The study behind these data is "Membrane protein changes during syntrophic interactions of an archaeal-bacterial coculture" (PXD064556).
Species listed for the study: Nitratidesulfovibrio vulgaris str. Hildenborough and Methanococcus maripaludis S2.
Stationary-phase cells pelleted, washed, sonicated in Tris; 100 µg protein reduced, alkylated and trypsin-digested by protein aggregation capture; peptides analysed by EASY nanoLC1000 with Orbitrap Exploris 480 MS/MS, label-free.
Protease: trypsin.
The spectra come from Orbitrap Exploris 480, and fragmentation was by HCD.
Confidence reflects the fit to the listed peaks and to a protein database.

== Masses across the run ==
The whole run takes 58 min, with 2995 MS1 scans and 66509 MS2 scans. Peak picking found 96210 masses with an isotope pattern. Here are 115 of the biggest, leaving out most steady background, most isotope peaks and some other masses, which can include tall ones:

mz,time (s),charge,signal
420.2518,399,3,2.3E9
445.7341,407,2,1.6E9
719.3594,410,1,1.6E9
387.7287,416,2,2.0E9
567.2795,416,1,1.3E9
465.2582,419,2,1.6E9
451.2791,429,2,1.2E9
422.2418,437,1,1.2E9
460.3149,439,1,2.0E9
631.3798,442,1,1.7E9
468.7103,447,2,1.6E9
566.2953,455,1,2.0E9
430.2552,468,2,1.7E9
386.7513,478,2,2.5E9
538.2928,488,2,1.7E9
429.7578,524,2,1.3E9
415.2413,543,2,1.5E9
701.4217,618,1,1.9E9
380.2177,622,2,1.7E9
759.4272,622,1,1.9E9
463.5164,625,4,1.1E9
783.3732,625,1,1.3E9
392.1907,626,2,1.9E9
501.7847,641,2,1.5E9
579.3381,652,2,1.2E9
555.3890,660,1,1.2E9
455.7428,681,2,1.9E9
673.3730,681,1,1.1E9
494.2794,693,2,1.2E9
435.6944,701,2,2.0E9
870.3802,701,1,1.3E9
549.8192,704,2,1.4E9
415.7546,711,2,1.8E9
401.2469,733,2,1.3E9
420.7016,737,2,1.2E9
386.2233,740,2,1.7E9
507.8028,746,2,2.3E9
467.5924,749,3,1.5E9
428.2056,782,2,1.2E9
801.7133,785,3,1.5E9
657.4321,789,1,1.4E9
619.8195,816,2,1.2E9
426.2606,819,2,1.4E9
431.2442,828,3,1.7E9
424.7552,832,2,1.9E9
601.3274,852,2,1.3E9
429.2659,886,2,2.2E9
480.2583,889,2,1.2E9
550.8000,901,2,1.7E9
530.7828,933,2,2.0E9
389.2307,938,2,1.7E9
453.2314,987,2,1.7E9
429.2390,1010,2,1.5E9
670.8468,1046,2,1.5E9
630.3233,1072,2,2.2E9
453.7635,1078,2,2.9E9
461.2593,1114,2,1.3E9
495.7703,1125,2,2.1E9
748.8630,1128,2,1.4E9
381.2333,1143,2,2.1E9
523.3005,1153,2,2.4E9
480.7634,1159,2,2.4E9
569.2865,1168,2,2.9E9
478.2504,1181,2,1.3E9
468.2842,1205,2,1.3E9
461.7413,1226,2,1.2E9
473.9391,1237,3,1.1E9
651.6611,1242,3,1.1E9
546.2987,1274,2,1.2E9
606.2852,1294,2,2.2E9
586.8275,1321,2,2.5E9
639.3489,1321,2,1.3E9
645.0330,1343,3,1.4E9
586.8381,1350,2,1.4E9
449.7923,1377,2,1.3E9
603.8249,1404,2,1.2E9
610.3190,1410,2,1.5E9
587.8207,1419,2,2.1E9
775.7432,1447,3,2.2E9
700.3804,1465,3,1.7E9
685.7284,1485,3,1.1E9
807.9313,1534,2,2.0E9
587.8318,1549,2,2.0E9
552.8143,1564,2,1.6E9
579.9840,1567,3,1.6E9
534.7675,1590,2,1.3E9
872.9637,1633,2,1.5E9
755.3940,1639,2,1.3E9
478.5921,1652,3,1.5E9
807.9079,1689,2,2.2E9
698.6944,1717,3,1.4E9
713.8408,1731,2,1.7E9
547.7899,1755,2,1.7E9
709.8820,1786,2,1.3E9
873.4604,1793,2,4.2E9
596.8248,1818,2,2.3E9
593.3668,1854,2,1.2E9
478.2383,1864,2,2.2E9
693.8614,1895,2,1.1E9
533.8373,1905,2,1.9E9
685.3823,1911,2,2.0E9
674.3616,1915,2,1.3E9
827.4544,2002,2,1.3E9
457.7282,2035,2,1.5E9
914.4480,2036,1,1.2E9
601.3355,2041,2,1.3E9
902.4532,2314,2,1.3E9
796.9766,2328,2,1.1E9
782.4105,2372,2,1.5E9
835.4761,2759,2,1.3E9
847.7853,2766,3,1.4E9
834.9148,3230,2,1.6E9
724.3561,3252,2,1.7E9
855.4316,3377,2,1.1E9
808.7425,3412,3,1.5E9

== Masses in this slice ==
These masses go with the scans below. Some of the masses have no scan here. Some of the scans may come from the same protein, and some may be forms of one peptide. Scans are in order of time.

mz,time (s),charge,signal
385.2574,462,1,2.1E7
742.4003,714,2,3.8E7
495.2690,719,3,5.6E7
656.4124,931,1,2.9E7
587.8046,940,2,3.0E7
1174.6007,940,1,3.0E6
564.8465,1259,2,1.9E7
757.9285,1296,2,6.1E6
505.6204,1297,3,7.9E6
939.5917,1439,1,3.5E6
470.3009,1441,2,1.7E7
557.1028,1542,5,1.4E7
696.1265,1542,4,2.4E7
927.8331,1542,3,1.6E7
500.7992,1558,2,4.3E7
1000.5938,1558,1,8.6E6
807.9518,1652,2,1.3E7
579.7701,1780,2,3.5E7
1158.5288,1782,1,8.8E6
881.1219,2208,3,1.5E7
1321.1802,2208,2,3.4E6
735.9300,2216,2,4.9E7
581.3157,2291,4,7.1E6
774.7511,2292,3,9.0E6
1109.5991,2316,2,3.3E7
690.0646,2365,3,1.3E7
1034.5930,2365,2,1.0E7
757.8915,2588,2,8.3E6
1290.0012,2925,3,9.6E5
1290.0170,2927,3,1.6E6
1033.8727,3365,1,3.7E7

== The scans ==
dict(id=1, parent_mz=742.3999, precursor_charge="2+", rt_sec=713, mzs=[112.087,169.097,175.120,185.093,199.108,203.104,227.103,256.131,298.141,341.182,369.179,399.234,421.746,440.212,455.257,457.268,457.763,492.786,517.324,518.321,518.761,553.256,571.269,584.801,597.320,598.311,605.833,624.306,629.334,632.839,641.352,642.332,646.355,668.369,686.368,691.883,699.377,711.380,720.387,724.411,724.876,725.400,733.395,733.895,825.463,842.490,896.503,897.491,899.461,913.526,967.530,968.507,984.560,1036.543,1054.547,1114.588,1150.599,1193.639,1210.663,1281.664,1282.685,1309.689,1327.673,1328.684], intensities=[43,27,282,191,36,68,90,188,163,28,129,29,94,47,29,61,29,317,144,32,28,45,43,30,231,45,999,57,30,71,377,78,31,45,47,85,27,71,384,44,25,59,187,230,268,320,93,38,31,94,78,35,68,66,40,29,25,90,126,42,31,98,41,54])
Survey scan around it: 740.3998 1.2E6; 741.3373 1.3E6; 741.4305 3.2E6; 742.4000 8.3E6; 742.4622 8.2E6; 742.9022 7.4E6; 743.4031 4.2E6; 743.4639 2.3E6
Assigned peaks:
175.120	y1
517.324	y4
842.490	y7
421.746	y7(2+)
913.526	y8
457.268	y8(2+)
984.560	y9
492.786	y9(2+)
1210.663	y11
605.833	y11(2+)
641.352	y12(2+)
691.883	y13(2+)
203.104	b2
571.269	b6
1309.689	b13
629.334	y5-NH3
825.463	y7-NH3
896.503	y8-NH3
967.530	y9-NH3
1193.639	y11-NH3
597.320	y11-NH3(2+)
632.839	y12-NH3(2+)
185.093	b2-H2O
256.131	b3-H2O
624.306	b7-H2O
733.395	parent-H2O(2+)
733.895	parent-NH3(2+)
169.097	internal AP
199.108	internal PE-CO
227.103	internal PE
298.141	internal APE
369.179	internal APEA
112.087	immonium R-NH3
Peptide call: TTAPEAAPVESVRR 99%
Source protein: Heterodisulfide reductase, iron-sulfur-binding subunit, putative (DVU_0849, Q72DT0, Nitratidesulfovibrio vulgaris)

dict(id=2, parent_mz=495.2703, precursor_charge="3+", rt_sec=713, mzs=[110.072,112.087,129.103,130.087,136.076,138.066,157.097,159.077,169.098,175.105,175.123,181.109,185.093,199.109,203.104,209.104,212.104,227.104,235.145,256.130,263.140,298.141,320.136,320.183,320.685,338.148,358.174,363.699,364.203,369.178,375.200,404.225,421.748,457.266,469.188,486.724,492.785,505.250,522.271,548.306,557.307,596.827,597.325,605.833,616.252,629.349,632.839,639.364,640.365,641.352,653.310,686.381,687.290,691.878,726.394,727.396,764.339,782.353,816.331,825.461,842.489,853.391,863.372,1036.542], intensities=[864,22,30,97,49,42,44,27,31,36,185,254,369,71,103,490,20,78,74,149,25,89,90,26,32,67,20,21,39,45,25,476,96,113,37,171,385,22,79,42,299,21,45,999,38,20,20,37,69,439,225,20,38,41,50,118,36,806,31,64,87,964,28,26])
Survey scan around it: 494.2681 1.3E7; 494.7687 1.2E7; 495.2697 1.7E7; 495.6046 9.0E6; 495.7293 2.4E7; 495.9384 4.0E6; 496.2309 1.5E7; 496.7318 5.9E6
Same neutral mass as scan 1, in a different charge state and at about the same time. Recurring here: that scan's y1, y7, y7(2+), y8(2+), y9(2+), y11(2+), y12(2+) and y13(2+).
Assigned peaks:
175.123	y1
842.489	y7
421.748	y7(2+)
457.266	y8(2+)
492.785	y9(2+)
557.307	y10(2+)
605.833	y11(2+)
404.225	y11(3+)
641.352	y12(2+)
691.878	y13(2+)
203.104	b2
825.461	y7-NH3
548.306	y10-H2O(2+)
596.827	y11-H2O(2+)
597.325	y11-NH3(2+)
632.839	y12-NH3(2+)
185.093	b2-H2O
256.130	b3-H2O
298.141	internal APE
369.178	internal APEA
112.087	immonium R-NH3
Peptide call: TTAPEAAPVESVRR 99%
Source protein: Heterodisulfide reductase, iron-sulfur-binding subunit, putative (DVU_0849, Q72DT0, Nitratidesulfovibrio vulgaris)
Probably mixed in: HAEMFAER, 2+, precursor 495.73. Ions: b2 209.104, b3 338.148, y3 375.200, b4 469.188, y4 522.271, y5 653.310, y6 782.353, y7 853.391

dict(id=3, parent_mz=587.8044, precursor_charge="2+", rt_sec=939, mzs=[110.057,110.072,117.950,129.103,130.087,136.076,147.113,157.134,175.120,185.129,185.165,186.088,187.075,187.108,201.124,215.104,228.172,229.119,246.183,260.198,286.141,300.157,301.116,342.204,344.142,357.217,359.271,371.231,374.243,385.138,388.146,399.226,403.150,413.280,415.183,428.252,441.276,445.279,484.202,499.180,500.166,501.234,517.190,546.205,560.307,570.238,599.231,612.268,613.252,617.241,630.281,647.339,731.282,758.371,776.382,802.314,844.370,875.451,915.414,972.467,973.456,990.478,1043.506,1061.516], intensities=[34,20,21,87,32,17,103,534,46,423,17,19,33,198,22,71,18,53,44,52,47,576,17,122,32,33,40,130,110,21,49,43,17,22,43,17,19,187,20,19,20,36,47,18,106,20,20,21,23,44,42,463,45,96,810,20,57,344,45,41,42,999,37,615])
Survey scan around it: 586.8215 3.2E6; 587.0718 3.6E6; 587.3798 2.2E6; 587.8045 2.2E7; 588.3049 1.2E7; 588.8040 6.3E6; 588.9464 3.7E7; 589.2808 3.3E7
Assigned peaks:
147.113	y1
260.198	y2
374.243	y3
445.279	y4
560.307	y5
647.339	y6
776.382	y7
875.451	y8
990.478	y9
1061.516	y10
185.129	b2
300.157	b3
399.226	b4
915.414	b9
129.103	y1-H2O
130.087	y1-NH3
357.217	y3-NH3
428.252	y4-NH3
758.371	y7-H2O
972.467	y9-H2O
973.456	y9-NH3
1043.506	y10-H2O
157.134	a2
371.231	a4
186.088	internal AN
187.108	internal DV-CO
201.124	internal VE-CO
215.104	internal DV
229.119	internal VE
286.141	internal ADV
301.116	internal DAN
388.146	internal SDAN
403.150	internal ESDA
415.183	internal ADVE
Peptide call: IADVESDANIK 99%
Source protein: Heterodisulfide reductase, iron-sulfur-binding subunit, putative (DVU_0849, Q72DT0, Nitratidesulfovibrio vulgaris)

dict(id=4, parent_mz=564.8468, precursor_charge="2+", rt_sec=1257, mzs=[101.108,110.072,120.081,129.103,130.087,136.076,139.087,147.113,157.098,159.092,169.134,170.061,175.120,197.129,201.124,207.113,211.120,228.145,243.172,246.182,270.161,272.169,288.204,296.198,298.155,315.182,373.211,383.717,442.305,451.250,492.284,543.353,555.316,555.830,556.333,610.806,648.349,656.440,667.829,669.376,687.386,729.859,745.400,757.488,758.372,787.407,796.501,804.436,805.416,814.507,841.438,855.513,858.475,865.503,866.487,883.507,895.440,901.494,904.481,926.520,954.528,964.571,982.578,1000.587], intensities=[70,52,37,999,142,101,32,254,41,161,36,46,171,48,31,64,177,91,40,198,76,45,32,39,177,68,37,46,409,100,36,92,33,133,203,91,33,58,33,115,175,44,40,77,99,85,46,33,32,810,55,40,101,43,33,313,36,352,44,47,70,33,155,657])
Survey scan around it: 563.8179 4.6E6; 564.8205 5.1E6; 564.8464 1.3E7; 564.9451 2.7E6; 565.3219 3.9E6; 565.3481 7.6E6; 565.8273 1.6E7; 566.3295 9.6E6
Assigned peaks:
147.113	y1
246.182	y2
442.305	y4
543.353	y5
656.440	y6
757.488	y7
814.507	y8
1000.587	y9
315.182	b2
687.386	b6
883.507	b8
982.578	b9
129.103	y1-H2O
130.087	y1-NH3
796.501	y8-H2O
492.284	y9-NH3(2+)
298.155	b2-NH3
669.376	b6-H2O
383.717	b7-H2O(2+)
865.503	b8-H2O
866.487	b8-NH3
964.571	b9-H2O
101.108	a1
855.513	a8
556.333	parent-NH3(2+)
169.134	internal PV-CO
197.129	internal PV
296.198	internal PVV
373.211	internal GTLT
159.092	immonium W
Peptide call: KWGTLTPVVK 99%
Source protein: Heterodisulfide reductase, iron-sulfur-binding subunit, putative (DVU_0849, Q72DT0, Nitratidesulfovibrio vulgaris)

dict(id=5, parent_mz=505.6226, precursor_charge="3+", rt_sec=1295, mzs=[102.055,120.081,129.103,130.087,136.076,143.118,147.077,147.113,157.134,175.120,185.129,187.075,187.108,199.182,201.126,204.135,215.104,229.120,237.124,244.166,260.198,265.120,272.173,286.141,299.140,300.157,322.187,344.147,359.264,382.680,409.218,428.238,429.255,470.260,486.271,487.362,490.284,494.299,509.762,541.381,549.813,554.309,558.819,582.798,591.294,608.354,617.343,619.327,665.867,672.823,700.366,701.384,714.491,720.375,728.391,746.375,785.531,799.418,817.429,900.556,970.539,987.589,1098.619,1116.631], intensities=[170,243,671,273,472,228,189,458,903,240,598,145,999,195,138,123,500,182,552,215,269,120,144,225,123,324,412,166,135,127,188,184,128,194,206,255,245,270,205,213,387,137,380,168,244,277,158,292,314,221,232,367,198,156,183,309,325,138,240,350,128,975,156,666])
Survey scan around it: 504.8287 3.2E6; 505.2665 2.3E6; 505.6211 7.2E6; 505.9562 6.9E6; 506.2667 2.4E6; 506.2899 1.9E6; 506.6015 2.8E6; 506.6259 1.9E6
Compared with scan 3, the neutral mass is about 340.25 Da heavier. Recurring here: scan 3's b2, b3, y1 and y2. Shifted by that mass: that scan's y3 to 714.491 (y6 here), y4 to 785.531 (y7 here), y5 to 900.556 (y8 here), y6 to 987.589 (y9 here), y7 to 1116.631 (y10 here).
Assigned peaks:
147.113	y1
260.198	y2
359.264	y3
487.362	y4
714.491	y6
785.531	y7
900.556	y8
987.589	y9
494.299	y9(2+)
1116.631	y10
558.819	y10(2+)
608.354	y11(2+)
665.867	y12(2+)
701.384	y13(2+)
185.129	b2
300.157	b3
129.103	y1-H2O
130.087	y1-NH3
1098.619	y10-H2O
549.813	y10-H2O(2+)
619.327	b12-H2O(2+)
157.134	a2
187.108	internal DV-CO
201.126	internal VE-CO
215.104	internal DV
229.120	internal VE
286.141	internal ADV
344.147	internal DVE
102.055	immonium E
Peptide call: IADVESDANIKVLK 99%
Source protein: Heterodisulfide reductase, iron-sulfur-binding subunit, putative (DVU_0849, Q72DT0, Nitratidesulfovibrio vulgaris)
Probably mixed in: SKGNVVDPTEMIAR, 3+, precursor 506.27. Ions: y1 175.120, b5 486.271, y4 490.284, b7 700.366, y6 720.375, y7 817.429

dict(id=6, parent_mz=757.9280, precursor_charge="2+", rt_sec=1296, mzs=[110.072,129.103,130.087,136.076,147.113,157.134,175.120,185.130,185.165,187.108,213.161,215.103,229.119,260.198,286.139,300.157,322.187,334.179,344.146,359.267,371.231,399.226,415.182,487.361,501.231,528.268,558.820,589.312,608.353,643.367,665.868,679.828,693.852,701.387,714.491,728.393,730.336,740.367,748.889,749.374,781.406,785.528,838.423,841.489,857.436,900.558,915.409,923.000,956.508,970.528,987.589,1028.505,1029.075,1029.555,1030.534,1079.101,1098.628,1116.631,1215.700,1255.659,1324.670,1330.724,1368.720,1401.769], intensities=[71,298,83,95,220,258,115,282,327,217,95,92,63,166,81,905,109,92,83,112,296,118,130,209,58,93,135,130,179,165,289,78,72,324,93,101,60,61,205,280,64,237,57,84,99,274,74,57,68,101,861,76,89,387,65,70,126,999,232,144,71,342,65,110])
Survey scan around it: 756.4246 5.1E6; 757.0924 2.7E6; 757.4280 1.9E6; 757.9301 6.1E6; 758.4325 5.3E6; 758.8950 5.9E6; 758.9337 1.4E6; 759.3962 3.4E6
Same neutral mass as scan 5, at another charge and at about the same time. The peaks in common include scan 5's y7, y8, y9, y10, y10(2+), y11(2+), y12(2+) and y13(2+).
Assigned peaks:
147.113	y1
260.198	y2
359.267	y3
487.361	y4
714.491	y6
785.528	y7
900.558	y8
987.589	y9
1116.631	y10
558.820	y10(2+)
1215.700	y11
608.353	y11(2+)
1330.724	y12
665.868	y12(2+)
1401.769	y13
701.387	y13(2+)
185.130	b2
300.157	b3
399.226	b4
528.268	b5
730.336	b7
915.409	b9
1255.659	b12
129.103	y1-H2O
130.087	y1-NH3
1098.628	y10-H2O
157.134	a2
371.231	a4
185.165	internal VL-CO
187.108	internal DV-CO
213.161	internal VL
215.103	internal DV
229.119	internal VE
286.139	internal ADV
344.146	internal DVE
415.182	internal ADVE
Peptide call: IADVESDANIKVLK 99%
Source protein: Heterodisulfide reductase, iron-sulfur-binding subunit, putative (DVU_0849, Q72DT0, Nitratidesulfovibrio vulgaris)

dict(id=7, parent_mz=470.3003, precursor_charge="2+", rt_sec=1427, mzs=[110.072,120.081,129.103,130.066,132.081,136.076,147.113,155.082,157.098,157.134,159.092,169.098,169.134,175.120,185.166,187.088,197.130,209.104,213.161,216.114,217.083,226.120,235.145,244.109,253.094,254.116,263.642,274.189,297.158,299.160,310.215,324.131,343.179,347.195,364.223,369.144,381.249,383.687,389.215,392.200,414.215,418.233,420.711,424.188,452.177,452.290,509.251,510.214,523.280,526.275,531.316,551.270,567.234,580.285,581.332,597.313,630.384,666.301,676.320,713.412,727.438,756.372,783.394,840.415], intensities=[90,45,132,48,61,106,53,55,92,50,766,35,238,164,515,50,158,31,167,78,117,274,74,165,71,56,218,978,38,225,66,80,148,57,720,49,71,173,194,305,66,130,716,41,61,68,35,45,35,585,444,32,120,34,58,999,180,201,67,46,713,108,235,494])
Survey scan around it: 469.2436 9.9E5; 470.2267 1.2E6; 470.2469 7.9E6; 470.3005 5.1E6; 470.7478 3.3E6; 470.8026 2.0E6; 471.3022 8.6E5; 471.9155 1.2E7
Assigned peaks:
147.113	y1
347.195	y3
418.233	y4
531.316	y5
630.384	y6
727.438	y7
364.223	y7(2+)
213.161	b2
310.215	b3
129.103	y1-H2O
185.166	a2
381.249	internal PVLA
452.290	internal PVLAA
581.332	internal PVLAAE
Peptide call: VLPVLAAEK 99%
Source protein: Heterodisulfide reductase, iron-sulfur-binding subunit, putative (DVU_0849, Q72DT0, Nitratidesulfovibrio vulgaris)

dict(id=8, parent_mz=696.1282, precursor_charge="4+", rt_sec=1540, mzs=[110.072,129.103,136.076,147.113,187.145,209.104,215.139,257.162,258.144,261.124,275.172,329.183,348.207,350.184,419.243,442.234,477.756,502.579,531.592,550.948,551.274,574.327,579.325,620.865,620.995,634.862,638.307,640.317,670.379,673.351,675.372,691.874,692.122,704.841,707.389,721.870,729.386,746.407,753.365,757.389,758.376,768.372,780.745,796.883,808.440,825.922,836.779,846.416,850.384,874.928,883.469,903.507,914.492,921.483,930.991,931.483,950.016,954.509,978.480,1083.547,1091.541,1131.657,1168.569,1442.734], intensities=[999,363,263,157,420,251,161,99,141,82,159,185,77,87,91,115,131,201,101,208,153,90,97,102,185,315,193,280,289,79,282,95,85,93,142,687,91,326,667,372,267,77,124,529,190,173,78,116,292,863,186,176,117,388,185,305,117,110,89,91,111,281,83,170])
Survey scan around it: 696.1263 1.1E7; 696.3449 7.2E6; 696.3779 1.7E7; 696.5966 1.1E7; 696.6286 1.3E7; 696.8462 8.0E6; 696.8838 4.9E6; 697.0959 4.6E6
Assigned peaks:
147.113	y1
275.172	y2
574.327	y5
675.372	y6
746.407	y7
883.469	y8
442.234	y8(2+)
954.509	y9
477.756	y9(2+)
1083.547	y10
673.351	y12(2+)
1442.734	y13
721.870	y13(2+)
757.389	y14(2+)
825.922	y15(2+)
550.948	y15(3+)
930.991	y17(2+)
620.995	y17(3+)
780.745	y21(3+)
215.139	b2
329.183	b3
579.325	b5
707.389	b6
808.440	b7
1131.657	b10
634.862	b11(2+)
670.379	b12(2+)
914.492	b16(2+)
950.016	b17(2+)
129.103	y1-H2O
257.162	y2-H2O
258.144	y2-NH3
729.386	y7-NH3
903.507	b8-H2O
187.145	a2
691.874	parent-NH3(4+)
209.104	internal HA
261.124	internal PY
348.207	internal PLH
419.243	internal PLHA
110.072	immonium H
136.076	immonium Y
692.122	parent-NH3(4+) M+1
Peptide call: TLNLHQTIPLHAPYVEAHATGIEQK 99%
Source protein: Heterodisulfide reductase, iron-sulfur-binding subunit, putative (DVU_0849, Q72DT0, Nitratidesulfovibrio vulgaris)
Probably mixed in: LSKDQADYIGVSPEGPFKPDHYRY, 4+, precursor 696.34. Ions: y4 638.307, b7 758.376, y6 850.384, y7 978.480, b10 1091.541

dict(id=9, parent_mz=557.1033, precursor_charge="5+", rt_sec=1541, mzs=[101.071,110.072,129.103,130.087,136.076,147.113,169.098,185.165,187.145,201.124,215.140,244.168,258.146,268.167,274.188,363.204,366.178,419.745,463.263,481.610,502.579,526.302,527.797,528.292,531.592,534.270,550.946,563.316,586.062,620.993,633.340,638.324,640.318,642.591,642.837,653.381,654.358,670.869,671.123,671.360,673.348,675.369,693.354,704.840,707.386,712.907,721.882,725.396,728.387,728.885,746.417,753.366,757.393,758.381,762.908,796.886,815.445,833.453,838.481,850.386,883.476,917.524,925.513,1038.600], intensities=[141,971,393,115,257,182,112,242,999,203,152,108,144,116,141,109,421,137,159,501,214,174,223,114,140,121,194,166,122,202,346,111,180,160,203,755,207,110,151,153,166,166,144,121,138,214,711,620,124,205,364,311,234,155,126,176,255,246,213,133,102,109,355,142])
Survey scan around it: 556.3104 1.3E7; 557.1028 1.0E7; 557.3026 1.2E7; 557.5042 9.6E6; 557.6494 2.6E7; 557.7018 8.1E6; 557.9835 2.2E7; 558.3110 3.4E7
The same neutral mass as scan 8, at another charge and at about the same time. Recurring here: that scan's y1, y6, y7, y8, y12(2+), y14(2+), y15(3+) and y17(3+).
Assigned peaks:
147.113	y1
675.369	y6
746.417	y7
883.476	y8
673.348	y12(2+)
757.393	y14(2+)
550.946	y15(3+)
620.993	y17(3+)
215.140	b2
707.386	b6
129.103	y1-H2O
130.087	y1-NH3
258.146	y2-NH3
728.387	y7-H2O
187.145	a2
101.071	immonium Q
110.072	immonium H
136.076	immonium Y
Peptide call: TLNLHQTIPLHAPYVEAHATGIEQK 90%
Source protein: Heterodisulfide reductase, iron-sulfur-binding subunit, putative (DVU_0849, Q72DT0, Nitratidesulfovibrio vulgaris)
Probably mixed in: VEHPAVLSLAQHLEK, 3+, precursor 557.65. Ions: b3 366.178, y4 526.302, b5 534.270, b6 633.340, y5 654.358, y6 725.396, b8 833.453, y7 838.481, y8 925.513, y9 1038.600

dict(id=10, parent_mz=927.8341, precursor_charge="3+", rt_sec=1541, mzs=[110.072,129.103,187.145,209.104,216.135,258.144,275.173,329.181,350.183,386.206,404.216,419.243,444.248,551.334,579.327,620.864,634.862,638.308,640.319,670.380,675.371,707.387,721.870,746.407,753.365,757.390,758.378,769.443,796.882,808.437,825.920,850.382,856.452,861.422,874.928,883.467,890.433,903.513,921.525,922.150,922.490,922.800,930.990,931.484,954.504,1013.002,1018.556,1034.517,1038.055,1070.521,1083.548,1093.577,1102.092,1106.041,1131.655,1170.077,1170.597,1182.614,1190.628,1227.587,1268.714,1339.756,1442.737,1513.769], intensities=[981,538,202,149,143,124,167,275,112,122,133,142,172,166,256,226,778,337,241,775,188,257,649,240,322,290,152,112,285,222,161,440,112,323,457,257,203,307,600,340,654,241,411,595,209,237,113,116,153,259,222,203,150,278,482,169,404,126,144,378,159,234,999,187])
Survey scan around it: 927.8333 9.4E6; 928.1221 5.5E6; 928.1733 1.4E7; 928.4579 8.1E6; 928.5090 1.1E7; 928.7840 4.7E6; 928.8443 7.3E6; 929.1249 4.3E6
Same neutral mass as scan 9, in a different charge state and at about the same time. The peaks in common include that scan's b6, y6, y7, y8 and y14(2+).
Assigned peaks:
275.173	y2
404.216	y3
675.371	y6
746.407	y7
883.467	y8
954.504	y9
1083.548	y10
1182.614	y11
1442.737	y13
721.870	y13(2+)
1513.769	y14
757.390	y14(2+)
825.920	y15(2+)
930.990	y17(2+)
1038.055	y19(2+)
1102.092	y20(2+)
856.452	y23(3+)
329.181	b3
579.327	b5
707.387	b6
808.437	b7
921.525	b8
1131.655	b10
1268.714	b11
634.862	b11(2+)
1339.756	b12
670.380	b12(2+)
129.103	y1-H2O
258.144	y2-NH3
386.206	y3-H2O
1093.577	y20-NH3(2+)
903.513	b8-H2O
187.145	a2
551.334	a5
922.150	parent-NH3(3+)
209.104	internal HA
419.243	internal PLHA
110.072	immonium H
922.490	parent-NH3(3+) M+1
931.484	y17(2+) M+1
Peptide call: TLNLHQTIPLHAPYVEAHATGIEQK 99%
Source protein: Heterodisulfide reductase, iron-sulfur-binding subunit, putative (DVU_0849, Q72DT0, Nitratidesulfovibrio vulgaris)

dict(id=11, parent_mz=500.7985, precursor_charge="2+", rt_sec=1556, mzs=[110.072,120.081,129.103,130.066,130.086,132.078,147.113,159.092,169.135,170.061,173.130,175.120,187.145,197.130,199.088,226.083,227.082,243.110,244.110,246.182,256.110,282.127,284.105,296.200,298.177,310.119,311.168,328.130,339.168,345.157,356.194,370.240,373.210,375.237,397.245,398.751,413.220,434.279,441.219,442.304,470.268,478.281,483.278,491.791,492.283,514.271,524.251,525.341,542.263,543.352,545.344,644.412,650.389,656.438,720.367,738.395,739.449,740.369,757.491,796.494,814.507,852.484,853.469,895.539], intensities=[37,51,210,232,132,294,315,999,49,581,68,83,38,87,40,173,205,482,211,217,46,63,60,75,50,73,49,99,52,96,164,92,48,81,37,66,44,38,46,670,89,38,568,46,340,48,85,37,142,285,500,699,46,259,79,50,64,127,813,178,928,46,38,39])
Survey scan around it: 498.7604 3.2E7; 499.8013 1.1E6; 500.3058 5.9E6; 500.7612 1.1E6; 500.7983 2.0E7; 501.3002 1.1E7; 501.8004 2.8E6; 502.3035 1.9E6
Compared with scan 4, this peptide measures about 128.10 Da lighter. Shared peaks include that scan's y1, y2, y4, y5, y6, y7 and y8.
Assigned peaks:
147.113	y1
246.182	y2
442.304	y4
543.352	y5
656.438	y6
757.491	y7
814.507	y8
244.110	b2
345.157	b3
129.103	y1-H2O
130.086	y1-NH3
525.341	y5-H2O
370.240	y7-H2O(2+)
796.494	y8-H2O
398.751	y8-H2O(2+)
491.791	parent-H2O(2+)
492.283	parent-NH3(2+)
169.135	internal PV-CO
197.130	internal PV
296.200	internal PVV
298.177	internal TPV
373.210	internal GTLT
397.245	internal TPVV
159.092	immonium W
Peptide call: WGTLTPVVK 99%
Source protein: Heterodisulfide reductase, iron-sulfur-binding subunit, putative (DVU_0849, Q72DT0, Nitratidesulfovibrio vulgaris)
Probably mixed in: NQIVGILSR, 2+, precursor 500.30. Ions: y1 175.120, b2 243.110, b3 356.194, y3 375.237, y5 545.344, y6 644.412

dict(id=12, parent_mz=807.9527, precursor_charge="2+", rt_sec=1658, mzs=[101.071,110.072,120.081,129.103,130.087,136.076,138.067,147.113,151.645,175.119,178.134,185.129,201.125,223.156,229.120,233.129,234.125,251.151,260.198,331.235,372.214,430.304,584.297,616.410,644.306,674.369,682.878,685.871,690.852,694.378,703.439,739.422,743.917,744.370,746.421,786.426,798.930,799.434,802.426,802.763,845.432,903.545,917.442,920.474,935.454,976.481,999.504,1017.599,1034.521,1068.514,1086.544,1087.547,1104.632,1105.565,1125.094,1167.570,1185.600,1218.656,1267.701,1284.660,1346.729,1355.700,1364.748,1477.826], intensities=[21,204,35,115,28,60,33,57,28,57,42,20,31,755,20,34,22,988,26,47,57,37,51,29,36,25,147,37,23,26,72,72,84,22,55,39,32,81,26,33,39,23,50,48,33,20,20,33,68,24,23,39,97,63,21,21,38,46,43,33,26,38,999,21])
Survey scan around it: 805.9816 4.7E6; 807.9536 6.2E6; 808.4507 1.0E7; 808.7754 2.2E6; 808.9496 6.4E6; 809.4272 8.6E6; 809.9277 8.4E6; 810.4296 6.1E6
Assigned peaks:
147.113	y1
260.198	y2
331.235	y3
430.304	y4
616.410	y6
703.439	y7
1017.599	y10
1104.632	y11
1267.701	y12
1364.748	y13
682.878	y13(2+)
1477.826	y14
739.422	y14(2+)
251.151	b2
999.504	b9
1185.600	b11
1284.660	b12
1355.700	b13
129.103	y1-H2O
130.087	y1-NH3
1346.729	y13-H2O
674.369	y13-NH3(2+)
1068.514	b10-H2O
584.297	b11-H2O(2+)
223.156	a2
799.434	parent-NH3(2+)
185.129	internal AL
201.125	internal SI
110.072	immonium H
136.076	immonium Y
Peptide call: HLPYSNSISSVVALK 99%
Source protein: Heterodisulfide reductase, iron-sulfur-binding subunit, putative (DVU_0849, Q72DT0, Nitratidesulfovibrio vulgaris)

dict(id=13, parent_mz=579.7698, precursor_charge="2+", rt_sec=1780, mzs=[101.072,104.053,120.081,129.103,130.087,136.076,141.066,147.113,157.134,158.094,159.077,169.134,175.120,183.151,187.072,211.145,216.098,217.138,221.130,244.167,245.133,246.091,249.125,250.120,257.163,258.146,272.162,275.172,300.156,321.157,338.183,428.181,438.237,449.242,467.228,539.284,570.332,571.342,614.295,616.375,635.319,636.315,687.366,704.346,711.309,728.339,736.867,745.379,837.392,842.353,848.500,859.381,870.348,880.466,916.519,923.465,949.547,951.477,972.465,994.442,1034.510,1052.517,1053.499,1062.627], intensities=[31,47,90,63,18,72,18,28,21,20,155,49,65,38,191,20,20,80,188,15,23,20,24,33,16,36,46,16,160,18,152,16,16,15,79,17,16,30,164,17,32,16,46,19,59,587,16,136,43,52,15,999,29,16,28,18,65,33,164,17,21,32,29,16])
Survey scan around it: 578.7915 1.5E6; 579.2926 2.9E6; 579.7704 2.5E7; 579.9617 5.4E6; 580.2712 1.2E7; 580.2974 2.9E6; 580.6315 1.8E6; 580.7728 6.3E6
Assigned peaks:
175.120	y1
338.183	y2
467.228	y3
614.295	y4
728.339	y5
859.381	y6
972.465	y7
187.072	b2
300.156	b3
158.094	y1-NH3
321.157	y2-NH3
711.309	y5-NH3
842.353	y6-NH3
159.077	a2
272.162	a3
217.138	internal IM-CO
245.133	internal IM
246.091	internal MN
104.053	immonium M
120.081	immonium F
136.076	immonium Y
Peptide call: DAIMNFEYR 99%
Source protein: Heterodisulfide reductase, iron-sulfur-binding subunit, putative (DVU_0849, Q72DT0, Nitratidesulfovibrio vulgaris)

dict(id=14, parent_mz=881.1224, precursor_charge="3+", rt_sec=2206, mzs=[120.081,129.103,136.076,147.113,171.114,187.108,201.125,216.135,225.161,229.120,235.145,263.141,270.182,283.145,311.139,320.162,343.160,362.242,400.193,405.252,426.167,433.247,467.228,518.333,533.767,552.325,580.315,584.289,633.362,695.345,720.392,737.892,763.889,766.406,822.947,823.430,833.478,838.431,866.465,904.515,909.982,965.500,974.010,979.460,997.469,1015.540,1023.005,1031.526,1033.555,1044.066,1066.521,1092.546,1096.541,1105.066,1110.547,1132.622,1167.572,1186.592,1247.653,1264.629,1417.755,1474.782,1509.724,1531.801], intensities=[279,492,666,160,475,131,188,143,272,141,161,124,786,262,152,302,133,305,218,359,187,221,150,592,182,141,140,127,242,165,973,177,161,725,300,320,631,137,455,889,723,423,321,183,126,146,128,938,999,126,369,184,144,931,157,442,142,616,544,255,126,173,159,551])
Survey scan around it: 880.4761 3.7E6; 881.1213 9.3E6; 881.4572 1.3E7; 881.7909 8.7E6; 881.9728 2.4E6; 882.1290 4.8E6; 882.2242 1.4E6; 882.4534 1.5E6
Assigned peaks:
147.113	y1
362.242	y3
518.333	y5
633.362	y6
720.392	y7
833.478	y8
904.515	y9
1033.555	y10
1132.622	y11
1247.653	y12
1417.755	y14
1474.782	y15
737.892	y15(2+)
1531.801	y16
766.406	y16(2+)
822.947	y17(2+)
866.465	y18(2+)
909.982	y19(2+)
974.010	y20(2+)
1031.526	y21(2+)
1105.066	y22(2+)
1186.592	y23(2+)
1264.629	y25(2+)
171.114	b2
270.182	b3
433.247	b4
580.315	b5
695.345	b6
997.469	b9
1110.547	b10
1167.572	b11
1509.724	b15
129.103	y1-H2O
1015.540	y10-H2O
965.500	y20-NH3(2+)
1023.005	y21-NH3(2+)
1096.541	y22-NH3(2+)
979.460	b9-H2O
1092.546	b10-H2O
405.252	a4
187.108	internal VS
201.125	internal SI
216.135	internal SK
229.120	internal LD
235.145	internal VY-CO
263.141	internal VY
283.145	internal YF-CO
311.139	internal YF
320.162	internal GVY
343.160	internal GGLD
426.167	internal YFD
467.228	internal GVYF
120.081	immonium F
136.076	immonium Y
Peptide call: IGVYFDQSSIGGGLDVEALSDGVSKK 99%
Source protein: Heterodisulfide reductase, iron-sulfur-binding subunit, putative (DVU_0849, Q72DT0, Nitratidesulfovibrio vulgaris)

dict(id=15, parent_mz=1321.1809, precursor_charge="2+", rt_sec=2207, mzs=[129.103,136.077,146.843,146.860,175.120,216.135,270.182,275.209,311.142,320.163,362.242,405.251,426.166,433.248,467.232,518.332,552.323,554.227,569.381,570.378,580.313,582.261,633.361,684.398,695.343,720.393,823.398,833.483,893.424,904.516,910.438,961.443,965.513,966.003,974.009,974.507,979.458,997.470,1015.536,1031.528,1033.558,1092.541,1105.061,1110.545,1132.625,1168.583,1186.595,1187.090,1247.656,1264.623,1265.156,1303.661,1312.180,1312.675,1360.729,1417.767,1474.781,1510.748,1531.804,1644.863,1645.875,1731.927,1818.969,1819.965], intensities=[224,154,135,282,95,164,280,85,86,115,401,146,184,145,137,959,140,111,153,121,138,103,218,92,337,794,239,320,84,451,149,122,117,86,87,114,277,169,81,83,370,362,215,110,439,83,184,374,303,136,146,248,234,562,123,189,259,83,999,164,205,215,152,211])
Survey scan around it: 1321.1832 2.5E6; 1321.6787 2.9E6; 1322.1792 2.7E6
Same neutral mass as scan 14, at another charge and at about the same time. The peaks in common include that scan's y14, y15, y16, y20(2+), y21(2+), y22(2+), y23(2+) and y25(2+).
Assigned peaks:
275.209	y2
362.242	y3
518.332	y5
633.361	y6
720.393	y7
833.483	y8
904.516	y9
1033.558	y10
1132.625	y11
1247.656	y12
1360.729	y13
1417.767	y14
1474.781	y15
1531.804	y16
1731.927	y18
1818.969	y19
974.009	y20(2+)
1031.528	y21(2+)
1105.061	y22(2+)
1186.595	y23(2+)
1264.623	y25(2+)
270.182	b3
433.248	b4
580.313	b5
695.343	b6
823.398	b7
910.438	b8
997.470	b9
1110.545	b10
129.103	y1-H2O
1015.536	y10-H2O
979.458	b9-H2O
1092.541	b10-H2O
405.251	a4
552.323	a5
1312.180	parent-H2O(2+)
1312.675	parent-NH3(2+)
216.135	internal SK
311.142	internal YF
320.163	internal GVY
426.166	internal YFD
467.232	internal GVYF
554.227	internal YFDQ
136.077	immonium Y
974.507	y20(2+) M+1
1187.090	y23(2+) M+1
1819.965	y19 M+1
Peptide call: IGVYFDQSSIGGGLDVEALSDGVSKK 99%
Source protein: Heterodisulfide reductase, iron-sulfur-binding subunit, putative (DVU_0849, Q72DT0, Nitratidesulfovibrio vulgaris)

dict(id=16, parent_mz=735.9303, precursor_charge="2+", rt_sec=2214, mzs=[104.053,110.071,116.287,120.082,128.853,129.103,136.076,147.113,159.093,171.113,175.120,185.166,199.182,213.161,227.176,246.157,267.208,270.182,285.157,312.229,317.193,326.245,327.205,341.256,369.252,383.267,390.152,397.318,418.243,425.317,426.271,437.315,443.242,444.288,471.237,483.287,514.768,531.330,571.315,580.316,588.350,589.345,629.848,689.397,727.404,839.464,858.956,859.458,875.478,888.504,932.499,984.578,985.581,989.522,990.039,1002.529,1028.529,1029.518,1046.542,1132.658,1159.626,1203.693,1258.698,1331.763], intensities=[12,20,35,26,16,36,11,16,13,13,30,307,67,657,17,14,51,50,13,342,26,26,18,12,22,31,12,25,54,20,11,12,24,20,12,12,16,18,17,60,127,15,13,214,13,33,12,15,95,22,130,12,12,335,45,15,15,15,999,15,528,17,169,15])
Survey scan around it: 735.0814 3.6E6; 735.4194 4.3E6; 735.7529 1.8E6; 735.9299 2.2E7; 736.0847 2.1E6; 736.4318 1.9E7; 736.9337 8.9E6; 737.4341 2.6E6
Assigned peaks:
175.120	y1
246.157	y2
317.193	y3
418.243	y4
531.330	y5
588.350	y6
689.397	y7
875.478	y8
932.499	y9
989.522	y10
1046.542	y11
1159.626	y12
580.316	y12(2+)
1258.698	y13
629.848	y13(2+)
213.161	b2
312.229	b3
425.317	b4
1028.529	y11-H2O
1029.518	y11-NH3
514.768	y11-H2O(2+)
185.166	a2
397.318	a4
171.113	internal LG
270.182	internal VLG
285.157	internal LGGG
326.245	internal LVL
327.205	internal VLGG
383.267	internal LVLG
159.093	immonium W
Peptide call: VLVLGGGWTGLTAAR 99%
Source protein: Heterodisulfide reductase, iron-sulfur-binding subunit, putative (DVU_0849, Q72DT0, Nitratidesulfovibrio vulgaris)

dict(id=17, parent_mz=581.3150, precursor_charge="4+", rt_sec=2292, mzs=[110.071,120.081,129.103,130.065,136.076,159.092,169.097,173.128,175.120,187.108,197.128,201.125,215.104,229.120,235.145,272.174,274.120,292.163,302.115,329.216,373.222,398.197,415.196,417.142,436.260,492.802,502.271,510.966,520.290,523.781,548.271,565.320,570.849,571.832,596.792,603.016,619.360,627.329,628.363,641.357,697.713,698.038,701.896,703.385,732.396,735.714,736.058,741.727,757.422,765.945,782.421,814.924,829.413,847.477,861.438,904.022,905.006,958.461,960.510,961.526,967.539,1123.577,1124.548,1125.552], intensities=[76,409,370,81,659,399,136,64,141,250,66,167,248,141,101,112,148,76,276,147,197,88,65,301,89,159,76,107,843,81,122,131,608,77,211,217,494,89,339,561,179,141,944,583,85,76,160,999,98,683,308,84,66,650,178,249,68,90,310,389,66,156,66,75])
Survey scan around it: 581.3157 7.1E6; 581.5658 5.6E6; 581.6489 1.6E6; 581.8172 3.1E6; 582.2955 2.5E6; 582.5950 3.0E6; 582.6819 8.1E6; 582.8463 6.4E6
Assigned peaks:
175.120	y1
329.216	y5(2+)
436.260	y7(2+)
492.802	y8(2+)
570.849	y10(2+)
628.363	y11(2+)
701.896	y12(2+)
765.945	y13(2+)
510.966	y13(3+)
847.477	y14(2+)
565.320	y14(3+)
904.022	y15(2+)
603.016	y15(3+)
961.526	y16(2+)
641.357	y16(3+)
703.385	y17(3+)
741.727	y18(3+)
215.104	b2
619.360	y11-H2O(2+)
187.108	a2
201.125	internal DL-CO
229.120	internal DL
274.120	internal DW-CO
302.115	internal DW
417.142	internal DWD
120.081	immonium F
136.076	immonium Y
159.092	immonium W
Peptide call: VDWDLYKFDGVIVDRVNLR 99%
Source protein: Heterodisulfide reductase, iron-sulfur-binding subunit, putative (DVU_0849, Q72DT0, Nitratidesulfovibrio vulgaris)

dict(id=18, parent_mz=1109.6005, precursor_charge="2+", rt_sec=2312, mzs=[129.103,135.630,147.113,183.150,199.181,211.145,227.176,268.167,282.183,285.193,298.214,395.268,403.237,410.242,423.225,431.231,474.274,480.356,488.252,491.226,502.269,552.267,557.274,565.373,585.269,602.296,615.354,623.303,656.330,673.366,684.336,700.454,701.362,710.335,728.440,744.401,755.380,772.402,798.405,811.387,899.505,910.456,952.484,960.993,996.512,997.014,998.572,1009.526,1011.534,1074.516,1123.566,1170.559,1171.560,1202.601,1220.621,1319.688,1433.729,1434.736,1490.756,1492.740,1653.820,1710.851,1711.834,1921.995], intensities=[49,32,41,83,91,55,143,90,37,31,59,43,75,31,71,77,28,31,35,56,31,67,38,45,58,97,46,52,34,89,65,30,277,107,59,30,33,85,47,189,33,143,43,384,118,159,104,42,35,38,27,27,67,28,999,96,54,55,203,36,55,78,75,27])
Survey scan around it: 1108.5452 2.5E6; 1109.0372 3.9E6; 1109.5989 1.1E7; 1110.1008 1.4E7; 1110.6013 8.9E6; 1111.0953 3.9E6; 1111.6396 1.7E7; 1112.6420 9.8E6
Assigned peaks:
147.113	y1
423.225	y3
552.267	y4
623.303	y5
710.335	y6
811.387	y7
910.456	y8
1009.526	y9
1123.566	y10
1220.621	y11
1319.688	y12
1433.729	y13
1490.756	y14
1653.820	y15
1710.851	y16
960.993	y18(2+)
996.512	y19(2+)
227.176	b2
298.214	b3
395.268	b4
565.373	b6
728.440	b7
899.505	b9
998.572	b10
129.103	y1-H2O
1202.601	y11-H2O
602.296	y11-NH3(2+)
952.484	y18-NH3(2+)
199.181	a2
183.150	internal PL-CO
211.145	internal PL
268.167	internal PLG
282.183	internal LAP
410.242	internal VPNV
431.231	internal PLGY
488.252	internal PLGYG
997.014	y19(2+) M+1
1434.736	y13 M+1
Peptide call: LLAPLGYGNVPNVVTSAEFEK 99%
Source protein: Heterodisulfide reductase, iron-sulfur-binding subunit, putative (DVU_0849, Q72DT0, Nitratidesulfovibrio vulgaris)

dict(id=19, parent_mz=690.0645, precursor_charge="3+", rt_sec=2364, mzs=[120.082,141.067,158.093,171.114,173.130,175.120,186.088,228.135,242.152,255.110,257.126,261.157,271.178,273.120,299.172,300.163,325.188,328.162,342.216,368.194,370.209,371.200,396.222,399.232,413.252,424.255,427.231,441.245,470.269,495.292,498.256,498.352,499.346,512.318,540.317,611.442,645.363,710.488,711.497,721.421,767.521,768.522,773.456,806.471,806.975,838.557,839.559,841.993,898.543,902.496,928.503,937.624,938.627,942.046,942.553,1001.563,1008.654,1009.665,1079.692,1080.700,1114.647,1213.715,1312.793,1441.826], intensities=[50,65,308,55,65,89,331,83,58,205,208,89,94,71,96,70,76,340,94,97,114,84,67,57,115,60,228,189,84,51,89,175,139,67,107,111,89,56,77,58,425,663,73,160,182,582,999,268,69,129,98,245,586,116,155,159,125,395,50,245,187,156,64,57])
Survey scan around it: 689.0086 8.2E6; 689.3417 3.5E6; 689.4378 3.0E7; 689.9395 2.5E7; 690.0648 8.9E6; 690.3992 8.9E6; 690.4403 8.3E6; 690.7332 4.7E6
Assigned peaks:
261.157	y3
645.363	y7
773.456	y8
902.496	y9
1001.563	y10
1114.647	y11
1213.715	y12
1312.793	y13
1441.826	y14
721.421	y14(2+)
806.471	y16(2+)
841.993	y17(2+)
898.543	y18(2+)
942.046	y19(2+)
186.088	b2
273.120	b3
255.110	b3-H2O
368.194	b4-H2O
158.093	a2
242.152	internal IAG
806.975	y16(2+) M+1
942.553	y19(2+) M+1
Peptide call: NASIAGLEVVLVEKGDVLGGK 99%
Source protein: Heterodisulfide reductase, iron-sulfur-binding subunit, putative (DVU_0849, Q72DT0, Nitratidesulfovibrio vulgaris)
Probably mixed in: IGGAAAVAGVIPLLR, 2+, precursor 689.44. Ions: b2 171.114, y1 175.120, b3 228.135, b4 299.172, b5 370.209, b6 441.245, b7 540.317, y7 767.521, y8 838.557, y9 937.624, y10 1008.654, y11 1079.692

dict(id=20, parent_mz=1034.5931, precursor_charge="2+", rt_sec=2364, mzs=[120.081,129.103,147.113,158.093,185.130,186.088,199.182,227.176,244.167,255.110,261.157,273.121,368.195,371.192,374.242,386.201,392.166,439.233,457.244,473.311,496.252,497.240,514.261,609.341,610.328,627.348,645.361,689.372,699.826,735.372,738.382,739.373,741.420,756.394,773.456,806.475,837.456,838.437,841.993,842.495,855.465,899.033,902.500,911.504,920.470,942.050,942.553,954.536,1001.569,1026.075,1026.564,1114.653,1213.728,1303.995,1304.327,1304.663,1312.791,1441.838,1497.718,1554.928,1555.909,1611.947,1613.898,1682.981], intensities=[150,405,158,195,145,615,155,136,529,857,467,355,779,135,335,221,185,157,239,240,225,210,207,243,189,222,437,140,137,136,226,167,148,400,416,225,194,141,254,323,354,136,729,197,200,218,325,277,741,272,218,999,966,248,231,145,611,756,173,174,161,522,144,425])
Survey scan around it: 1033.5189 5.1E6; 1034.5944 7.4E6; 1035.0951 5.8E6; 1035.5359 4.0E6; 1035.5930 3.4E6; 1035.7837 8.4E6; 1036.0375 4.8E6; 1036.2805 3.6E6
The same neutral mass as scan 19, in a different charge state and at about the same time. Shared peaks include that scan's y10, y11, y12, y13, y14, y16(2+), y17(2+) and y19(2+).
Assigned peaks:
147.113	y1
261.157	y3
374.242	y4
473.311	y5
645.361	y7
773.456	y8
902.500	y9
1001.569	y10
1114.653	y11
1213.728	y12
1312.791	y13
1441.838	y14
1554.928	y15
1611.947	y16
806.475	y16(2+)
1682.981	y17
841.993	y17(2+)
942.050	y19(2+)
186.088	b2
273.121	b3
386.201	b4
457.244	b5
514.261	b6
627.348	b7
756.394	b8
855.465	b9
954.536	b10
129.103	y1-H2O
255.110	b3-H2O
368.195	b4-H2O
439.233	b5-H2O
496.252	b6-H2O
497.240	b6-NH3
609.341	b7-H2O
610.328	b7-NH3
738.382	b8-H2O
739.373	b8-NH3
837.456	b9-H2O
838.437	b9-NH3
158.093	a2
1026.075	parent-NH3(2+)
185.130	internal IA
371.192	internal AGLE
842.495	y17(2+) M+1
942.553	y19(2+) M+1
Peptide call: NASIAGLEVVLVEKGDVLGGK 99%
Source protein: Heterodisulfide reductase, iron-sulfur-binding subunit, putative (DVU_0849, Q72DT0, Nitratidesulfovibrio vulgaris)

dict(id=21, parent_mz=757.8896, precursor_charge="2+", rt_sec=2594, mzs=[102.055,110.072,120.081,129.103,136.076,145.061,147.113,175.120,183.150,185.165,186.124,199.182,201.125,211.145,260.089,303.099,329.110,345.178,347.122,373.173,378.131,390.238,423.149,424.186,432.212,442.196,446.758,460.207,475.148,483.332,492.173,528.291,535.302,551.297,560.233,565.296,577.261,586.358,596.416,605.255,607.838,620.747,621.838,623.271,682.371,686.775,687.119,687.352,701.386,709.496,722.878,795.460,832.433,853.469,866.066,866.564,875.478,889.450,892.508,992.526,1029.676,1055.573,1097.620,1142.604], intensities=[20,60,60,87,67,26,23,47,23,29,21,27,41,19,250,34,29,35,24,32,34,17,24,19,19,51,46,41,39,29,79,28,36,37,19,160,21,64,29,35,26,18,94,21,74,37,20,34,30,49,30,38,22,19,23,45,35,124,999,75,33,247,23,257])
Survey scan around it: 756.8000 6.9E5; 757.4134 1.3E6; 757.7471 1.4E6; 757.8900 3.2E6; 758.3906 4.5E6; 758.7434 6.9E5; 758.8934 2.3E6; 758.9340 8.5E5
Assigned peaks:
175.120	y1
535.302	y4
682.371	y5
795.460	y6
892.508	y7
446.758	y7(2+)
1055.573	y8
528.291	y8(2+)
1142.604	y9
145.061	b2
260.089	b3
373.173	b4
460.207	b5
623.271	b6
875.478	y7-NH3
442.196	b5-H2O
605.255	b6-H2O
345.178	a4
432.212	a5
183.150	internal PI-CO
201.125	internal LS
211.145	internal PI
120.081	immonium F
136.076	immonium Y
Peptide call: SGDLSYPIFNFVR 99%
Source protein: Heterodisulfide reductase, iron-sulfur-binding subunit, putative (DVU_0849, Q72DT0, Nitratidesulfovibrio vulgaris)

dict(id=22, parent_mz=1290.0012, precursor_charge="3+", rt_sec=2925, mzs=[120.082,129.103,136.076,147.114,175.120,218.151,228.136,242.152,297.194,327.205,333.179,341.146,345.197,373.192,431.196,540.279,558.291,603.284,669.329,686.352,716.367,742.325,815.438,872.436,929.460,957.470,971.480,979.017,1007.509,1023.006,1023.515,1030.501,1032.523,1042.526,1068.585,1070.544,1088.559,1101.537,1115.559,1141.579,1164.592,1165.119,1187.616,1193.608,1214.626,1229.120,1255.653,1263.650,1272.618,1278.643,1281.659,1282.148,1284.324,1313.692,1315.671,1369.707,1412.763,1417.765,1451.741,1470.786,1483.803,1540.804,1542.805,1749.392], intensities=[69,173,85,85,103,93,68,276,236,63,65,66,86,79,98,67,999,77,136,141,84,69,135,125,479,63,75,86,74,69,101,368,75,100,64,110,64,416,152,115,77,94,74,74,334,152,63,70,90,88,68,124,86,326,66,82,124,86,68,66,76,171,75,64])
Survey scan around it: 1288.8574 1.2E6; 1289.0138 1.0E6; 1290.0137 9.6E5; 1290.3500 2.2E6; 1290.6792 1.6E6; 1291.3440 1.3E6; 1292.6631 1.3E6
Assigned peaks:
147.114	y1
218.151	y2
333.179	y3
558.291	y5
686.352	y6
872.436	y7
929.460	y8
1030.501	y9
1101.537	y10
1214.626	y11
1313.692	y12
1412.763	y13
1483.803	y14
242.152	b3
373.192	b4
1088.559	b11
1187.616	b12
1023.006	b20(2+)
1164.592	b23(2+)
129.103	y1-H2O
540.279	y5-H2O
669.329	y6-NH3
1070.544	b11-H2O
345.197	a4
1284.324	parent-NH3(3+)
228.136	internal AVG
327.205	internal KTP
341.146	internal PQD
431.196	internal PGEF
603.284	internal PGEFTA
120.082	immonium F
1023.515	b20(2+) M+1
Peptide call: LAGMPGEFTAIVKTPTGDEEIAVGAVVLATGWQPQDAK 99%
Source protein: Heterodisulfide reductase, iron-sulfur-binding subunit, putative (DVU_0849, Q72DT0, Nitratidesulfovibrio vulgaris)

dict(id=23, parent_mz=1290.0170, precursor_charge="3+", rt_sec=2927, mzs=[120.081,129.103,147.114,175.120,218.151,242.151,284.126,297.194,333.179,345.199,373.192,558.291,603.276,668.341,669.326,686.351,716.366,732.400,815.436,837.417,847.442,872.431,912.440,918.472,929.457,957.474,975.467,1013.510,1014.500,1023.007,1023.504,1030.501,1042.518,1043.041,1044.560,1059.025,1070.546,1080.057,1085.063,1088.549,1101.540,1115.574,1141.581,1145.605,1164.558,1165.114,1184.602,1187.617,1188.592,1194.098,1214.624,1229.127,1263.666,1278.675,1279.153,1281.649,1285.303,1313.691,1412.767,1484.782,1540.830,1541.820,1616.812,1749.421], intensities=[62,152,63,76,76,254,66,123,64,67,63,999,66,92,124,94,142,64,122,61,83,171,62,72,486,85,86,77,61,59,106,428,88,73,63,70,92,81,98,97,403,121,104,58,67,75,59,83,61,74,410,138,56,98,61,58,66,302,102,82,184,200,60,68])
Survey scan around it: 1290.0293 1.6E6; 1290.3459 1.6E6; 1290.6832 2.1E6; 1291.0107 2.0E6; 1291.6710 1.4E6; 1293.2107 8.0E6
The same precursor as scan 22 and at about the same time. Recurring here: scan 22's y6, y7, y8, y9, y10, y11, y12 and y13.
Assigned peaks:
147.114	y1
218.151	y2
333.179	y3
558.291	y5
686.351	y6
872.431	y7
929.457	y8
1030.501	y9
1101.540	y10
1214.624	y11
1313.691	y12
1412.767	y13
1540.830	y15
242.151	b3
373.192	b4
975.467	b10
1088.549	b11
1187.617	b12
1023.007	b20(2+)
129.103	y1-H2O
668.341	y6-H2O
669.326	y6-NH3
1070.546	b11-H2O
1014.500	b20-NH3(2+)
1184.602	b24-NH3(2+)
345.199	a4
284.126	internal PGE
603.276	internal PGEFTA
120.081	immonium F
1023.504	b20(2+) M+1
Peptide call: LAGMPGEFTAIVKTPTGDEEIAVGAVVLATGWQPQDAK 90%
Source protein: Heterodisulfide reductase, iron-sulfur-binding subunit, putative (DVU_0849, Q72DT0, Nitratidesulfovibrio vulgaris)

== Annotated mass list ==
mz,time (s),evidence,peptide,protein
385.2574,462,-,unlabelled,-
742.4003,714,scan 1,TTAPEAAPVESVRR,"Heterodisulfide reductase, iron-sulfur-binding subunit, putative (Q72DT0)"
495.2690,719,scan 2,TTAPEAAPVESVRR,"Heterodisulfide reductase, iron-sulfur-binding subunit, putative (Q72DT0)"
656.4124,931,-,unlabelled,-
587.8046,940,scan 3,IADVESDANIK,"Heterodisulfide reductase, iron-sulfur-binding subunit, putative (Q72DT0)"
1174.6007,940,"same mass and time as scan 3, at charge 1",IADVESDANIK,"Heterodisulfide reductase, iron-sulfur-binding subunit, putative (Q72DT0)"
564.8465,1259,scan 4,KWGTLTPVVK,"Heterodisulfide reductase, iron-sulfur-binding subunit, putative (Q72DT0)"
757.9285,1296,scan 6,IADVESDANIKVLK,"Heterodisulfide reductase, iron-sulfur-binding subunit, putative (Q72DT0)"
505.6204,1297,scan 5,IADVESDANIKVLK,"Heterodisulfide reductase, iron-sulfur-binding subunit, putative (Q72DT0)"
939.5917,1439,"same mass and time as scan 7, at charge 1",VLPVLAAEK,"Heterodisulfide reductase, iron-sulfur-binding subunit, putative (Q72DT0)"
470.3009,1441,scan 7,VLPVLAAEK,"Heterodisulfide reductase, iron-sulfur-binding subunit, putative (Q72DT0)"
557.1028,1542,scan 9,TLNLHQTIPLHAPYVEAHATGIEQK,"Heterodisulfide reductase, iron-sulfur-binding subunit, putative (Q72DT0)"
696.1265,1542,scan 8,TLNLHQTIPLHAPYVEAHATGIEQK,"Heterodisulfide reductase, iron-sulfur-binding subunit, putative (Q72DT0)"
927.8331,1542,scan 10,TLNLHQTIPLHAPYVEAHATGIEQK,"Heterodisulfide reductase, iron-sulfur-binding subunit, putative (Q72DT0)"
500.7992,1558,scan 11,WGTLTPVVK,"Heterodisulfide reductase, iron-sulfur-binding subunit, putative (Q72DT0)"
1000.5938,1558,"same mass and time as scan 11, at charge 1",WGTLTPVVK,"Heterodisulfide reductase, iron-sulfur-binding subunit, putative (Q72DT0)"
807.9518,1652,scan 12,HLPYSNSISSVVALK,"Heterodisulfide reductase, iron-sulfur-binding subunit, putative (Q72DT0)"
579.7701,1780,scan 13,DAIMNFEYR,"Heterodisulfide reductase, iron-sulfur-binding subunit, putative (Q72DT0)"
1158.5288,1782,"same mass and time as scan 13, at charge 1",DAIMNFEYR,"Heterodisulfide reductase, iron-sulfur-binding subunit, putative (Q72DT0)"
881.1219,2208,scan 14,IGVYFDQSSIGGGLDVEALSDGVSKK,"Heterodisulfide reductase, iron-sulfur-binding subunit, putative (Q72DT0)"
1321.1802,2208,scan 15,IGVYFDQSSIGGGLDVEALSDGVSKK,"Heterodisulfide reductase, iron-sulfur-binding subunit, putative (Q72DT0)"
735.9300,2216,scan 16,VLVLGGGWTGLTAAR,"Heterodisulfide reductase, iron-sulfur-binding subunit, putative (Q72DT0)"
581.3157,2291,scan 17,VDWDLYKFDGVIVDRVNLR,"Heterodisulfide reductase, iron-sulfur-binding subunit, putative (Q72DT0)"
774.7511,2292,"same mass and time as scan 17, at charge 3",VDWDLYKFDGVIVDRVNLR,"Heterodisulfide reductase, iron-sulfur-binding subunit, putative (Q72DT0)"
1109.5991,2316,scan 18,LLAPLGYGNVPNVVTSAEFEK,"Heterodisulfide reductase, iron-sulfur-binding subunit, putative (Q72DT0)"
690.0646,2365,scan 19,NASIAGLEVVLVEKGDVLGGK,"Heterodisulfide reductase, iron-sulfur-binding subunit, putative (Q72DT0)"
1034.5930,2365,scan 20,NASIAGLEVVLVEKGDVLGGK,"Heterodisulfide reductase, iron-sulfur-binding subunit, putative (Q72DT0)"
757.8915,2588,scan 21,SGDLSYPIFNFVR,"Heterodisulfide reductase, iron-sulfur-binding subunit, putative (Q72DT0)"
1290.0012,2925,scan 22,LAGMPGEFTAIVKTPTGDEEIAVGAVVLATGWQPQDAK,"Heterodisulfide reductase, iron-sulfur-binding subunit, putative (Q72DT0)"
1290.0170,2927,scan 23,LAGMPGEFTAIVKTPTGDEEIAVGAVVLATGWQPQDAK,"Heterodisulfide reductase, iron-sulfur-binding subunit, putative (Q72DT0)"
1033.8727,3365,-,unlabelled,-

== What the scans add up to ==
- Scans 1, 2, 3, 4, 5, 6, 7, 8, 9, 10, 11, 12, 13, 14, 15, 16, 17, 18, 19, 20, 21, 22 and 23: 16 peptides of Heterodisulfide reductase, iron-sulfur-binding subunit, putative (DVU_0849, Q72DT0, Nitratidesulfovibrio vulgaris). These scans cover residues 5-48, 74-92, 135-223, 230-288, 351-365, 456-464 and 538-550 of its 758 residues.